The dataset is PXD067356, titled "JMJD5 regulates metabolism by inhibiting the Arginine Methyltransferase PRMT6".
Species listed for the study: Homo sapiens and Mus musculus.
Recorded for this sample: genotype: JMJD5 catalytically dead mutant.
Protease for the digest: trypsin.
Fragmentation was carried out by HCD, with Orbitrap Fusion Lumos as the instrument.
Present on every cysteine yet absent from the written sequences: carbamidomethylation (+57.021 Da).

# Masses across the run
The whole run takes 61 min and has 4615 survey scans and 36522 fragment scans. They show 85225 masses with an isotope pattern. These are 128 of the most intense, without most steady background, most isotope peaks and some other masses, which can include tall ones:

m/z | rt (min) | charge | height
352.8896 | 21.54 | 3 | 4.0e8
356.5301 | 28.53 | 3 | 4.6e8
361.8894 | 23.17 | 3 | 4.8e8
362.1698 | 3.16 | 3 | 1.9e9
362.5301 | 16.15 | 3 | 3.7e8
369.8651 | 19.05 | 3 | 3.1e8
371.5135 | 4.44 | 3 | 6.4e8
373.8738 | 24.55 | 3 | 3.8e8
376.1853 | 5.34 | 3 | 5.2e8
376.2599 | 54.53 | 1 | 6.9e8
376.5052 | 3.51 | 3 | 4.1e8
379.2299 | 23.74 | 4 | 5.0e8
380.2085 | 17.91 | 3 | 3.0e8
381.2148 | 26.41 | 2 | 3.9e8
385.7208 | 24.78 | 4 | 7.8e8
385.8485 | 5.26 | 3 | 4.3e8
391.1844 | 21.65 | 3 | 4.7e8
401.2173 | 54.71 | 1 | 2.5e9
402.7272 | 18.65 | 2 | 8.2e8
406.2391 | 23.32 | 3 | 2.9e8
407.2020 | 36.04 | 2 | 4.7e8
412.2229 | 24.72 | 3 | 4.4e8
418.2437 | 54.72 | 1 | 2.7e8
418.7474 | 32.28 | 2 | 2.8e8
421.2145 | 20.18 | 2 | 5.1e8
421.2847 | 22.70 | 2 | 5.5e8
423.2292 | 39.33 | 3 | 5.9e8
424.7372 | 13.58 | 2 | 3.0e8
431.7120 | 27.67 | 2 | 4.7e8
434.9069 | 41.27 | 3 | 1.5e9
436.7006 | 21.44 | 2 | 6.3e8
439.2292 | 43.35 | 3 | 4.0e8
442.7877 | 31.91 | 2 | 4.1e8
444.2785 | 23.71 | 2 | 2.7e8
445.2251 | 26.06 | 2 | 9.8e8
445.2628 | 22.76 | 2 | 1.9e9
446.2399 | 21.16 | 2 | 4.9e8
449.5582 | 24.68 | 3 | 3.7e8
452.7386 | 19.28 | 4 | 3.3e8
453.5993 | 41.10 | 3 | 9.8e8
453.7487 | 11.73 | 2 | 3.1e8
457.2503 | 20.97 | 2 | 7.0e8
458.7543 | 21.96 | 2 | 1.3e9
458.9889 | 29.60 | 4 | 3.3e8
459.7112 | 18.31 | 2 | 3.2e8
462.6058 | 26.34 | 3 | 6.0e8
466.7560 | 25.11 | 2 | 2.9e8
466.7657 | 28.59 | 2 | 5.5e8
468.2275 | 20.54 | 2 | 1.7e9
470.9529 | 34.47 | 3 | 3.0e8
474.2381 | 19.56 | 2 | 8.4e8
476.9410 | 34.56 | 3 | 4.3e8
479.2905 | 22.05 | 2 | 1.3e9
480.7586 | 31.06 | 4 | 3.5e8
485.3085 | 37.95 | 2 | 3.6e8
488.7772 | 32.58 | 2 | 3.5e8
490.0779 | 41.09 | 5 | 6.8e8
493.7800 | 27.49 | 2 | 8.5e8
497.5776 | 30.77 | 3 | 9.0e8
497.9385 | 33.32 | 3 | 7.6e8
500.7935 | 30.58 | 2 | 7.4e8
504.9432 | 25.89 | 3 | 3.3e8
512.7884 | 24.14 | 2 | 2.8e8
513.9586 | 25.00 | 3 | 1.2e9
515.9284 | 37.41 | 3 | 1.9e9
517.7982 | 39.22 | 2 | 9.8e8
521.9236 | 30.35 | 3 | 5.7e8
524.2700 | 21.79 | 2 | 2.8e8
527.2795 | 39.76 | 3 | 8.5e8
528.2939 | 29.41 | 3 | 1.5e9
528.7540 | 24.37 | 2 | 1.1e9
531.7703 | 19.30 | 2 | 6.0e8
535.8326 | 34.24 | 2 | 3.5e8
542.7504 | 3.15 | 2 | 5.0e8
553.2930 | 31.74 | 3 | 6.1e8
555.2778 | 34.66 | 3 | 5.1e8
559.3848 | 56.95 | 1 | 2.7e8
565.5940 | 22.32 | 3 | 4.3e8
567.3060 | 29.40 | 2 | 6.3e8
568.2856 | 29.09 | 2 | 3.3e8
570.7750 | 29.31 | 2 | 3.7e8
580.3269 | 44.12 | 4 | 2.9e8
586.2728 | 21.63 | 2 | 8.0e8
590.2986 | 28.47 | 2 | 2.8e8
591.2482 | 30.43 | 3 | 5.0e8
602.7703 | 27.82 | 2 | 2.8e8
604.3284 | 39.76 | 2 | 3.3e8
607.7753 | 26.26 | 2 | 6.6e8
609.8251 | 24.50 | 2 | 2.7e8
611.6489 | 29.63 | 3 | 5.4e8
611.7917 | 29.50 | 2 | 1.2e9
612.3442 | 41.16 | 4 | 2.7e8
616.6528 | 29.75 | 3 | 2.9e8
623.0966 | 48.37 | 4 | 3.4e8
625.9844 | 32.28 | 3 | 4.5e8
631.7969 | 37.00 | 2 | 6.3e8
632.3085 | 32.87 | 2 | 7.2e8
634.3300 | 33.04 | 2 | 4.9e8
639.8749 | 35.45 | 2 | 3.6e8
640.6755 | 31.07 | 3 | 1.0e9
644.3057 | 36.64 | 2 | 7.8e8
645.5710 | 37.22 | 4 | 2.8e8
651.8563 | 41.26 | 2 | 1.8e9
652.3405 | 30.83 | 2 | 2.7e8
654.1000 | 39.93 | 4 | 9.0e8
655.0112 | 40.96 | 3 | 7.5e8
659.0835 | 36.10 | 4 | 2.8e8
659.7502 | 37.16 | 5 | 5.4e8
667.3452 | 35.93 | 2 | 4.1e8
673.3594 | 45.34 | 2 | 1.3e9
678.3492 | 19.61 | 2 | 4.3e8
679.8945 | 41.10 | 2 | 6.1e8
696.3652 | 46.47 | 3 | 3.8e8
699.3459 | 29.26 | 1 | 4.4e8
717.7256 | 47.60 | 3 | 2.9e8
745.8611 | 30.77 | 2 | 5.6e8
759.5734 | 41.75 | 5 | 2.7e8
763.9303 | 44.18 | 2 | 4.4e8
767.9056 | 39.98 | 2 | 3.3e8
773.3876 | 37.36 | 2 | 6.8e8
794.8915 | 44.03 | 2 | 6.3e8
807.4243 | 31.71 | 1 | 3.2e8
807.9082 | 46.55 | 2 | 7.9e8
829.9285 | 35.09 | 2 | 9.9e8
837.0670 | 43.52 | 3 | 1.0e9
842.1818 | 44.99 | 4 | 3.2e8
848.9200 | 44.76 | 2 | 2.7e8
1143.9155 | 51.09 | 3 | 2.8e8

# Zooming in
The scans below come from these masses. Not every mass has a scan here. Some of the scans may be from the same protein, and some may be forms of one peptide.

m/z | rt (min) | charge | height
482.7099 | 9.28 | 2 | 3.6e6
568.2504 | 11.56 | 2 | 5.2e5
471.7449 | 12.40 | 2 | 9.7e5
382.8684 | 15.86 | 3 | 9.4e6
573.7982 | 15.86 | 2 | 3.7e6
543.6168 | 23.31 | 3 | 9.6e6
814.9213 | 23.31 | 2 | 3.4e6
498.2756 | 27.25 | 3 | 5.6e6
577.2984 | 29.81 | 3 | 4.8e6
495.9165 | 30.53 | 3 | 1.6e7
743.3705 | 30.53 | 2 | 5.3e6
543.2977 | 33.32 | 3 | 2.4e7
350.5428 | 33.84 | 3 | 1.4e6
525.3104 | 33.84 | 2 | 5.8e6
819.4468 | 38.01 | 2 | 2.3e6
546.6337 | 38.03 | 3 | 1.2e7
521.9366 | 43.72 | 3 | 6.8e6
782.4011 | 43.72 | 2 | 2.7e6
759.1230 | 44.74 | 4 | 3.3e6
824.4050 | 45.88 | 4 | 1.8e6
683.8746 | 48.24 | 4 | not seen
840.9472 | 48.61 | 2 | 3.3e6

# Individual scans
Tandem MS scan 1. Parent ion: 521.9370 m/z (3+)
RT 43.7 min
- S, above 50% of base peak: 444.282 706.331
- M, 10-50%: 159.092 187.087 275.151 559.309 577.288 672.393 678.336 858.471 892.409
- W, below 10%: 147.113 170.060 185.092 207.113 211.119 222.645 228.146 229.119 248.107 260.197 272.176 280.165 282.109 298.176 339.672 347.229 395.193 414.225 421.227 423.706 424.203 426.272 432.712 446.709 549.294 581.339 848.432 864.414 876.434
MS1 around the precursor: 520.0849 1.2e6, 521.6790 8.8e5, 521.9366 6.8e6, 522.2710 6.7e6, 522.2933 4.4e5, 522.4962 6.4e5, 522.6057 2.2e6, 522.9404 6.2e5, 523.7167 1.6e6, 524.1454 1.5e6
Likeliest peptide: ARWYEWLDPSIK (very strong)
Peaks accounted for: 147.113: y(1) +K | 260.197: y(2) +I | 347.229: y(3) +S | 444.282: y(4) +P | 222.645: y(4)++ | 559.309: y(5) +D | 672.393: y(6) +L | 858.471: y(7) +W | 228.146: b(2) +AR | 414.225: b(3) +W | 577.288: b(4) +Y | 706.331: b(5) +E | 892.409: b(6) +W | 446.709: b(6)++ | 426.272: y(4)-H2O | 421.227: y(7)-NH3++ | 211.119: b(2)-NH3 | 549.294: a(4) | 678.336: a(5) | 864.414: a(6) | 185.092: internal-PS | 229.119: internal-LD | 280.165: internal-PSI-H2O | 298.176: internal-PSI | 159.092: imm W

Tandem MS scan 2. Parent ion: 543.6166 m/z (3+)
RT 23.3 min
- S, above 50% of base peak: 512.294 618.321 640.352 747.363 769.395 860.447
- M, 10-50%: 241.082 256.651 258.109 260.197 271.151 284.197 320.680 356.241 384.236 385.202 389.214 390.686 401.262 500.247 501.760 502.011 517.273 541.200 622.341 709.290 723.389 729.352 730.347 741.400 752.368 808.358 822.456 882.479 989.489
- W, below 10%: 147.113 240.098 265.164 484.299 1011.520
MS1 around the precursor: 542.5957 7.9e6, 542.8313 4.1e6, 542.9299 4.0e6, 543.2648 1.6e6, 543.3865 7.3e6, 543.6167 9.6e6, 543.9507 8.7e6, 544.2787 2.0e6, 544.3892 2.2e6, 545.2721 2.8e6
Likeliest peptide: RNLQQELETQNQK (very strong)
Peaks accounted for: 147.113: y(1) +K | 389.214: y(3) +NQ | 517.273: y(4) +Q | 618.321: y(5) +T | 747.363: y(6) +E | 860.447: y(7) +L | 989.489: y(8) +E | 271.151: b(2) +RN | 384.236: b(3) +L | 512.294: b(4) +Q | 256.651: b(4)++ | 640.352: b(5) +Q | 320.680: b(5)++ | 769.395: b(6) +E | 385.202: b(6)++ | 882.479: b(7) +L | 1011.520: b(8) +E | 500.247: y(4)-NH3 | 729.352: y(6)-H2O | 622.341: b(5)-H2O | 752.368: b(6)-NH3 | 356.241: a(3) | 484.299: a(4) | 741.400: a(6) | 240.098: internal-QE-H2O | 258.109: internal-QE

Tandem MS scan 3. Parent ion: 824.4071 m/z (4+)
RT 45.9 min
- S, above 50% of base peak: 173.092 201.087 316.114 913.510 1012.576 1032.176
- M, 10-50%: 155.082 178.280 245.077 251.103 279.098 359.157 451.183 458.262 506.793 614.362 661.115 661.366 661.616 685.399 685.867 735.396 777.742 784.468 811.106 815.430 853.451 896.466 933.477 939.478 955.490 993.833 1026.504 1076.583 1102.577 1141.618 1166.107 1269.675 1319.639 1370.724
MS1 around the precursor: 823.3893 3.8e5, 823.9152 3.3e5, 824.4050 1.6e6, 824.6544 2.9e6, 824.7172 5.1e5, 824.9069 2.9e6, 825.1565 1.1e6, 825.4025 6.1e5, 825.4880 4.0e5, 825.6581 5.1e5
Likeliest peptide: AEDYEENLQVMRFAEVTQEVEVARPVDK (very strong)
Peaks accounted for: 458.262: y(4) | 614.362: y(5) +R | 685.399: y(6) +A | 784.468: y(7) +V | 913.510: y(8) +E | 1012.576: y(9) +V | 506.793: y(9)++ | 1141.618: y(10) +E | 1269.675: y(11) +Q | 1370.724: y(12) +T | 685.867: y(12)++ | 735.396: y(13)++ +V | 1166.107: y(20)++ | 777.742: y(20)+++ | 815.430: y(21)+++ +L | 853.451: y(22)+++ +N | 896.466: y(23)+++ +E | 939.478: y(24)+++ +E | 993.833: y(25)+++ +Y | 1032.176: y(26)+++ +D | 201.087: b(2) +AE | 316.114: b(3) +D | 173.092: a(2) | 245.077: internal-ED | 251.103: internal-DY-CO | 279.098: internal-DY | 359.157: internal-TQE

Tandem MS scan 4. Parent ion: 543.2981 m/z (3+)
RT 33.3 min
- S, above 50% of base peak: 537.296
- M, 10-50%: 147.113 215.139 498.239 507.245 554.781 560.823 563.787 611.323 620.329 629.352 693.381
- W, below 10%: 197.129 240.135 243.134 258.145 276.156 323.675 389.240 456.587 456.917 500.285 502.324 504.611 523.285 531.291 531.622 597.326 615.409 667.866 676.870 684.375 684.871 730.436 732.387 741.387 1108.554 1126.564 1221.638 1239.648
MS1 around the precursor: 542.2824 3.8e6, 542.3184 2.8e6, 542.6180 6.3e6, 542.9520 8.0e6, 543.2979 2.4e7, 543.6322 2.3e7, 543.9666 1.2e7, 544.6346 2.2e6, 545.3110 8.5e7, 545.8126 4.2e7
Likeliest peptide: ELQHRYADLLLEK (very strong)
Peaks accounted for: 147.113: y(1) +K | 276.156: y(2) +E | 389.240: y(3) +L | 502.324: y(4) +L | 615.409: y(5) +L | 730.436: y(6) +D | 560.823: y(9)++ +RYA | 629.352: y(10)++ +H | 693.381: y(11)++ +Q | 500.285: y(12)+++ +L | 243.134: b(2) +EL | 507.245: b(8)++ | 1126.564: b(9) +L | 563.787: b(9)++ | 1239.648: b(10) +L | 620.329: b(10)++ | 676.870: b(11)++ +L | 741.387: b(12)++ +E | 258.145: y(2)-H2O | 684.375: y(11)-H2O++ | 684.871: y(11)-NH3++ | 323.675: b(5)-H2O++ | 498.239: b(8)-H2O++ | 1108.554: b(9)-H2O | 554.781: b(9)-H2O++ | 1221.638: b(10)-H2O | 611.323: b(10)-H2O++ | 667.866: b(11)-H2O++ | 732.387: b(12)-H2O++ | 215.139: a(2) | 537.296: precursor-H2O+++

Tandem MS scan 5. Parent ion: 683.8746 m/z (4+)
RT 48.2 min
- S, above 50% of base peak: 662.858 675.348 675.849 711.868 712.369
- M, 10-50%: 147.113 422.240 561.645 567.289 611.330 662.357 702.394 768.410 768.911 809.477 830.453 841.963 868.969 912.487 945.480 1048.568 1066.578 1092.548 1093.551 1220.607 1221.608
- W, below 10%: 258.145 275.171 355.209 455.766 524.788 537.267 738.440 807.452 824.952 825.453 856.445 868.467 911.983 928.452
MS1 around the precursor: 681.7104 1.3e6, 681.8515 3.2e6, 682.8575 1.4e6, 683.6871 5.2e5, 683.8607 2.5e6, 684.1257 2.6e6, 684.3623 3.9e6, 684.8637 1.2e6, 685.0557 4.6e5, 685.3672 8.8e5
Likeliest peptide: PLILATEATSSLLGGMRNQIVPDAHK (strong)
Peaks accounted for: 147.113: y(1) +K | 355.209: y(3) +AH | 567.289: y(5) +PD | 711.868: y(13)++ | 768.410: y(14)++ +L | 824.952: y(15)++ +L | 868.467: y(16)++ +S | 911.983: y(17)++ +S | 738.440: b(7) | 809.477: b(8) +A | 1066.578: b(11)-H2O | 712.369: y(13)++ isotope | 768.911: y(14)++ isotope | 825.453: y(15)++ isotope | 868.969: y(16)++ isotope | 912.487: y(17)++ isotope

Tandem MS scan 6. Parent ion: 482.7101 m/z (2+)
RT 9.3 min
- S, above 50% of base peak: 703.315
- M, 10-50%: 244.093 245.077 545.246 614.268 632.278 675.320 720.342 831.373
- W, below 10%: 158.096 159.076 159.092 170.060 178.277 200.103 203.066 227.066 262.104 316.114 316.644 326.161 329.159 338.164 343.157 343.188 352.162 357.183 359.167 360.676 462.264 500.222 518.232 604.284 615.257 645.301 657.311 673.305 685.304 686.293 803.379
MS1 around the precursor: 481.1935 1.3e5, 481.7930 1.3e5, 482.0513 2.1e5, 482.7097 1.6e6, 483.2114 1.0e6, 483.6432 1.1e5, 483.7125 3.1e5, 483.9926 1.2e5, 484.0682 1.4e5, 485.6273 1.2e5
Likeliest peptide: WRSDSAQD (very strong)
Peaks accounted for: 262.104: y(2) +QD | 343.188: b(2) +WR | 545.246: b(4) +SD | 632.278: b(5) +S | 316.644: b(5)++ | 703.315: b(6) +A | 352.162: b(6)++ | 831.373: b(7) +Q | 244.093: y(2)-H2O | 245.077: y(2)-NH3 | 316.114: y(3)-NH3 | 326.161: b(2)-NH3 | 614.268: b(5)-H2O | 615.257: b(5)-NH3 | 685.304: b(6)-H2O | 686.293: b(6)-NH3 | 343.157: b(6)-H2O++ | 604.284: a(5) | 675.320: a(6) | 803.379: a(7) | 159.076: internal-SA | 200.103: internal-AQ | 203.066: internal-SD | 359.167: internal-RSD | 159.092: imm W

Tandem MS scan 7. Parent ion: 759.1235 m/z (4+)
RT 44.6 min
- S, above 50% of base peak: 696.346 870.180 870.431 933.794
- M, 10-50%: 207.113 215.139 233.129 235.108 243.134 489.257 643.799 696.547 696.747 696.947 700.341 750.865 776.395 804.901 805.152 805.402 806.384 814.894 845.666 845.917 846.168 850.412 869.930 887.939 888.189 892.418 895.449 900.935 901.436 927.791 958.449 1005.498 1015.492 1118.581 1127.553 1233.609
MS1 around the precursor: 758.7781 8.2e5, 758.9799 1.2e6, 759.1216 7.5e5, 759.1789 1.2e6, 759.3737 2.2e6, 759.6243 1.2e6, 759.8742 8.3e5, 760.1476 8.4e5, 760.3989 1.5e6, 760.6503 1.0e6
Likeliest peptide: AYDTVREGILDTAQTICDVASRGHEQK (strong)
Peaks accounted for: 643.799: y(11)++ | 700.341: y(12)++ +I | 750.865: y(13)++ +T | 814.894: y(14)++ +Q | 850.412: y(15)++ +A | 900.935: y(16)++ +T | 958.449: y(17)++ +D | 895.449: y(24)+++ | 933.794: y(25)+++ +D | 235.108: b(2) +AY | 892.418: b(8) | 1005.498: b(9) +I | 1118.581: b(10) +L | 1233.609: b(11) +D | 806.384: y(14)-NH3++ | 207.113: a(2) | 901.436: y(16)++ isotope

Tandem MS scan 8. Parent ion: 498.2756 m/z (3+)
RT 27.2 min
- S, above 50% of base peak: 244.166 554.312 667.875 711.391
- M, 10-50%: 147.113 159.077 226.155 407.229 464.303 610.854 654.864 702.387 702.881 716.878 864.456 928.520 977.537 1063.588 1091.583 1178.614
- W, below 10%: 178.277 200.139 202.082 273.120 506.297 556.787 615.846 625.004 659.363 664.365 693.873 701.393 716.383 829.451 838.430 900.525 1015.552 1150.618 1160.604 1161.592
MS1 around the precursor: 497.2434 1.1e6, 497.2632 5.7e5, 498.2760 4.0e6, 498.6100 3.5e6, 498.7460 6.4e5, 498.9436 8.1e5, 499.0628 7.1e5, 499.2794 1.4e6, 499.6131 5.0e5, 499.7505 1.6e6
Likeliest peptide: ASNLLRSSGTVYPK (very strong)
Peaks accounted for: 147.113: y(1) +K | 244.166: y(2) +P | 407.229: y(3) +Y | 506.297: y(4) +V | 664.365: y(6) +GT | 838.430: y(8) +SS | 554.312: y(10)++ +LR | 610.854: y(11)++ +L | 667.875: y(12)++ +N | 711.391: y(13)++ +S | 159.077: b(2) +AS | 273.120: b(3) +N | 829.451: b(8) | 226.155: y(2)-H2O | 659.363: y(12)-NH3++ | 702.387: y(13)-H2O++ | 702.881: y(13)-NH3++ | 202.082: internal-SN

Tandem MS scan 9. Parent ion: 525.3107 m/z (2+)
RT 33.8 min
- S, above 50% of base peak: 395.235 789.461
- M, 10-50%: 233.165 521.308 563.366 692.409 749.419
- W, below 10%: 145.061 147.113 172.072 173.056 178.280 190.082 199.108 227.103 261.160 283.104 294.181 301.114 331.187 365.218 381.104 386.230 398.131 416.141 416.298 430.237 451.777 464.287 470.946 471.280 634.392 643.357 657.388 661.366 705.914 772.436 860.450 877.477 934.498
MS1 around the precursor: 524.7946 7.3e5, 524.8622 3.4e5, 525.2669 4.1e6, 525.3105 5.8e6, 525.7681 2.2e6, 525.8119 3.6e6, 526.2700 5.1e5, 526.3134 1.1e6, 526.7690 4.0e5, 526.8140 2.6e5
Likeliest peptide: FIPEFIRK (very strong)
Peaks accounted for: 147.113: y(1) +K | 416.298: y(3) +IR | 563.366: y(4) +F | 692.409: y(5) +E | 789.461: y(6) +P | 395.235: y(6)++ | 451.777: y(7)++ +I | 261.160: b(2) +FI | 772.436: y(6)-NH3 | 386.230: y(6)-H2O++ | 233.165: a(2) | 199.108: internal-PE-CO | 227.103: internal-PE | 643.357: internal-PEFIR

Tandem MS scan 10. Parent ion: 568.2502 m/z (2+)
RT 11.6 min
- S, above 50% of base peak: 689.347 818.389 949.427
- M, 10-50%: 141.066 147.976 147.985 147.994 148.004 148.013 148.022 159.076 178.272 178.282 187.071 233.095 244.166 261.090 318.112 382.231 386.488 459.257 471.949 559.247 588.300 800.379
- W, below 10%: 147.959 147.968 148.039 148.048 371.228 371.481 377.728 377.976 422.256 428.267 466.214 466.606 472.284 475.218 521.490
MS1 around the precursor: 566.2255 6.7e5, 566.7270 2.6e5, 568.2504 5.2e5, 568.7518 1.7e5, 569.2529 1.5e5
Likeliest peptide: GEMETESQPK (very strong)
Peaks accounted for: 244.166: y(2) +PK | 459.257: y(4) +SQ | 588.300: y(5) +E | 689.347: y(6) +T | 818.389: y(7) +E | 949.427: y(8) +M | 475.218: y(8)++ | 187.071: b(2) +GE | 318.112: b(3) +M | 800.379: y(7)-H2O | 466.214: y(8)-H2O++ | 159.076: a(2) | 559.247: precursor-H2O++ | 233.095: internal-EM-CO | 261.090: internal-EM

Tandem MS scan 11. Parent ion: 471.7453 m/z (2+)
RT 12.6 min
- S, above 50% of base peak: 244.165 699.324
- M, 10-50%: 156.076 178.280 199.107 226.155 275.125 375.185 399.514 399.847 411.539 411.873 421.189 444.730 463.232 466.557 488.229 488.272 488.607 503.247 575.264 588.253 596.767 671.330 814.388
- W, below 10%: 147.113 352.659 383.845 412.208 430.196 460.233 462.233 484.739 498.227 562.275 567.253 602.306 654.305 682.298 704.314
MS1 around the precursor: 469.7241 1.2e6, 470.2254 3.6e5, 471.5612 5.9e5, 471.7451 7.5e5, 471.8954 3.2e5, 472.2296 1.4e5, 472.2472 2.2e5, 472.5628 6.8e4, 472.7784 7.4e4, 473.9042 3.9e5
Likeliest peptide: REAMPNPK (strong)
Peaks accounted for: 147.113: y(1) +K | 244.165: y(2) +P | 488.229: b(4) | 699.324: b(6) +PN | 226.155: y(2)-H2O | 682.298: b(6)-NH3 | 460.233: a(4) | 671.330: a(6) | 463.232: precursor-NH3++

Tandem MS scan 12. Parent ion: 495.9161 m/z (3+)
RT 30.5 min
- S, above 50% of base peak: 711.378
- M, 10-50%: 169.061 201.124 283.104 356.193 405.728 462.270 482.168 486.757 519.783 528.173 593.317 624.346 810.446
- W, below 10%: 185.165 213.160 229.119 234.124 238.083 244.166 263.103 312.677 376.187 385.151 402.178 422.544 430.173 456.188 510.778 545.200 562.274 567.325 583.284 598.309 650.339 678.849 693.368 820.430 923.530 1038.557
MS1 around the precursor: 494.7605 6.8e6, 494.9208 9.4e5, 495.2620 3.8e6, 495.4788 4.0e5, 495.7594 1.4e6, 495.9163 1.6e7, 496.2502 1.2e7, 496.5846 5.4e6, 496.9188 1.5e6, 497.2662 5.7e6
Likeliest peptide: EGNFDIVSGTRYK (very strong)
Peaks accounted for: 567.325: y(4) | 624.346: y(5) +G | 312.677: y(5)++ | 711.378: y(6) +S | 356.193: y(6)++ | 810.446: y(7) +V | 405.728: y(7)++ | 923.530: y(8) +I | 462.270: y(8)++ | 1038.557: y(9) +D | 519.783: y(9)++ | 593.317: y(10)++ +F | 650.339: y(11)++ +N | 678.849: y(12)++ +G | 693.368: y(6)-H2O | 510.778: y(9)-H2O++ | 169.061: b(2)-H2O | 283.104: b(3)-H2O | 430.173: b(4)-H2O | 545.200: b(5)-H2O | 185.165: internal-IV-CO | 201.124: internal-DI-CO | 213.160: internal-IV | 229.119: internal-DI | 263.103: internal-FD | 376.187: internal-FDI

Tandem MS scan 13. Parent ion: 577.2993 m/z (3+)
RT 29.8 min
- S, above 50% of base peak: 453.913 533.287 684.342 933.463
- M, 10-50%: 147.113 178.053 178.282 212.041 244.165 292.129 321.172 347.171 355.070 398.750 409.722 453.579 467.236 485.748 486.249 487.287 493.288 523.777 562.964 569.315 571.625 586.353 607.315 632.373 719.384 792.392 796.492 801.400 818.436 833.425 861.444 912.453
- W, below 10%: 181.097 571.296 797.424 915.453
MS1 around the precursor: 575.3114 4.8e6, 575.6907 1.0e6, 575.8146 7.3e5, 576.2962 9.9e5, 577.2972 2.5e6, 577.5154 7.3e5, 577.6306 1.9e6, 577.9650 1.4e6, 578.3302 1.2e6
Likeliest peptide: [Carbamyl]-LRQQDLDGELRSEK (very weak)
Peaks accounted for: 147.113: y(1) +K | 632.373: y(5) | 818.436: y(7) +GE | 409.722: y(7)++ | 933.463: y(8) +D | 467.236: y(8)++ | 523.777: y(9)++ +L | 569.315: b(4) | 684.342: b(5) +D | 797.424: b(6) +L | 912.453: b(7) +D | 792.392: b(13)++ | 915.453: y(8)-H2O | 571.296: precursor-H2O+++ | 571.625: precursor-NH3+++

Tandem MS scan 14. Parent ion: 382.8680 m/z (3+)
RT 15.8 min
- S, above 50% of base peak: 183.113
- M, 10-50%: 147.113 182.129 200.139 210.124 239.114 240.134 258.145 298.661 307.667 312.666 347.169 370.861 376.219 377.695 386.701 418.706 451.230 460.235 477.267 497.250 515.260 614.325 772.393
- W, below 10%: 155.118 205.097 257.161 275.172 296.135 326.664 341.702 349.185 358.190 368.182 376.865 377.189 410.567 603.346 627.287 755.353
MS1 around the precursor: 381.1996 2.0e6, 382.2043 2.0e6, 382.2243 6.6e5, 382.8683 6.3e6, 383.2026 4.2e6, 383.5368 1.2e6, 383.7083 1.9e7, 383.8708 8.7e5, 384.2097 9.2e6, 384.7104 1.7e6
Likeliest peptide: QVFGTHTTQK (very strong)
Peaks accounted for: 147.113: y(1) +K | 275.172: y(2) +Q | 376.219: y(3) +T | 477.267: y(4) +T | 614.325: y(5) +H | 307.667: y(5)++ | 358.190: y(6)++ +T | 772.393: y(7) +G | 386.701: y(7)++ | 460.235: y(8)++ +F | 257.161: y(2)-H2O | 258.145: y(2)-NH3 | 298.661: y(5)-H2O++ | 349.185: y(6)-H2O++ | 377.695: y(7)-H2O++ | 451.230: y(8)-H2O++ | 210.124: b(2)-H2O | 515.260: b(5)-H2O | 326.664: b(6)-H2O++ | 200.139: a(2) | 376.865: precursor-H2O+++ | 377.189: precursor-NH3+++ | 205.097: internal-FG | 239.114: internal-TH | 296.135: internal-GTH

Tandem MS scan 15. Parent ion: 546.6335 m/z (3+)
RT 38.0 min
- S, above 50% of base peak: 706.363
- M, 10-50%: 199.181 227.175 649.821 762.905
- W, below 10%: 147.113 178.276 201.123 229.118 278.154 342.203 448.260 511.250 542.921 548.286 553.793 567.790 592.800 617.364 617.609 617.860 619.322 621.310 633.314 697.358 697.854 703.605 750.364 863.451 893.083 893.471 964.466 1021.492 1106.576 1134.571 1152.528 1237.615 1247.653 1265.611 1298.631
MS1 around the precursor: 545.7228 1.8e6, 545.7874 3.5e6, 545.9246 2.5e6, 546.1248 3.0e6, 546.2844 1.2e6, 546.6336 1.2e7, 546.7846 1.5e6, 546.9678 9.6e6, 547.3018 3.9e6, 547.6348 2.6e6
Likeliest peptide: ILLGGYQSRAMGLMK (very strong)
Peaks accounted for: 147.113: y(1) +K | 278.154: y(2) +M | 448.260: y(4) +GL | 893.471: y(8) | 592.800: y(10)++ +YQ | 621.310: y(11)++ +G | 1298.631: y(12) +G | 649.821: y(12)++ | 706.363: y(13)++ +L | 762.905: y(14)++ +L | 227.175: b(2) +IL | 617.364: b(6) | 1247.653: b(12) | 633.314: y(6)-NH3 | 697.358: y(13)-H2O++ | 697.854: y(13)-NH3++ | 199.181: a(2)

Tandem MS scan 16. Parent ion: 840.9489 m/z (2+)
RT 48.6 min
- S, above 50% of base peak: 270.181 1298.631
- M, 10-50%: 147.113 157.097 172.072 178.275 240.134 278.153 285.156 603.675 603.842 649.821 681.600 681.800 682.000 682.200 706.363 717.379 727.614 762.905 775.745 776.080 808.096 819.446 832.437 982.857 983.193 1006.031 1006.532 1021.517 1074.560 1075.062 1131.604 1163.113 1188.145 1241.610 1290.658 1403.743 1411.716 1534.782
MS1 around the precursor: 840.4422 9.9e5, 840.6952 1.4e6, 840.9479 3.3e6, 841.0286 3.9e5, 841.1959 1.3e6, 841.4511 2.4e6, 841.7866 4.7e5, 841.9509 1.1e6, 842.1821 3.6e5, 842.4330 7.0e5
Relative to scan 15, the neutral mass is about 43.00 Da heavier. Shared peaks include that scan's y(1), y(2), y(12), y(12)++, y(13)++ and y(14)++. Shifted by that mass: scan 15's b(2) to 270.181, b(12) to 1290.658.
Likeliest peptide: [Carbamyl]-ILLGGYQSRAMGLMK (moderate)
Peaks accounted for: 147.113: y(1) +K | 278.153: y(2) +M | 1241.610: y(11) | 1298.631: y(12) +G | 649.821: y(12)++ | 1411.716: y(13) +L | 706.363: y(13)++ | 762.905: y(14)++ +L | 157.097: b(1) +[Carbamyl]-I | 270.181: b(2) +L | 1290.658: b(12) | 1403.743: b(13) +L | 1534.782: b(14) +M | 832.437: precursor-NH3++

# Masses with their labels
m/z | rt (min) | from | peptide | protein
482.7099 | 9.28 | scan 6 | WRSDSAQD | ATG2A
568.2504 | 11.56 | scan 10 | GEMETESQPK | PABIR2
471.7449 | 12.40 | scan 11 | REAMPNPK | KIF23
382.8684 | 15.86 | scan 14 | QVFGTHTTQK | KIF23
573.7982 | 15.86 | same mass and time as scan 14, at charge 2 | QVFGTHTTQK | KIF23
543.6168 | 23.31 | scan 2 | RNLQQELETQNQK | KIF23
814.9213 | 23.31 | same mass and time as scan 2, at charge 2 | RNLQQELETQNQK | KIF23
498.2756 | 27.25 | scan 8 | ASNLLRSSGTVYPK | CD2AP
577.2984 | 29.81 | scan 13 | [Carbamyl]-LRQQDLDGELRSEK (only a guess) | CDC5L, if the peptide is right
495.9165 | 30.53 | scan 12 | EGNFDIVSGTRYK | DPM1
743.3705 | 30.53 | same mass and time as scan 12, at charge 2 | EGNFDIVSGTRYK | DPM1
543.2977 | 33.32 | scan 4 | ELQHRYADLLLEK | CDC5L
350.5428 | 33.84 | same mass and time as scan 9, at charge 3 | FIPEFIRK | DPM1
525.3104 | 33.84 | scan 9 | FIPEFIRK | DPM1
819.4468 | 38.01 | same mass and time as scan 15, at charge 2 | ILLGGYQSRAMGLMK | CDC5L
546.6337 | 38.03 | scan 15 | ILLGGYQSRAMGLMK | CDC5L
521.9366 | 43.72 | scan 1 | ARWYEWLDPSIK | CDC5L
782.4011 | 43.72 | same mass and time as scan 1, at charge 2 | ARWYEWLDPSIK | CDC5L
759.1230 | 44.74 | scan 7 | AYDTVREGILDTAQTICDVASRGHEQK | ATG2A
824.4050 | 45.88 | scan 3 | AEDYEENLQVMRFAEVTQEVEVARPVDK | KIF23
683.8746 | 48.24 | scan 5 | PLILATEATSSLLGGMRNQIVPDAHK | ATG2A
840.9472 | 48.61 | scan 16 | [Carbamyl]-ILLGGYQSRAMGLMK (uncertain) | CDC5L, if the peptide is right

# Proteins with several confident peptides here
- Scans 1, 4 and 15: 3 peptides of Cell division cycle 5-like protein (CDC5L, Q99459). These scans cover residues 48-59, 719-733 and 783-795 of its 802 residues. Scans 13 and 16 may belong here too.
- Scans 2, 3, 11 and 14: 4 peptides of Kinesin-like protein KIF23 (KIF23, Q02241). These scans cover residues 77-86, 176-183, 417-444 and 587-599 of its 960 residues.
- Scans 5, 6 and 7: 3 peptides of Autophagy-related protein 2 homolog A (ATG2A, Q2TAZ0). These scans cover residues 1854-1880, 1900-1925 and 1931-1938 of its 1938 residues.
- Scans 9 and 12: 2 peptides of Dolichol-phosphate mannosyltransferase subunit 1 (DPM1, O60762). These scans cover residues 127-134 and 137-149 of its 260 residues.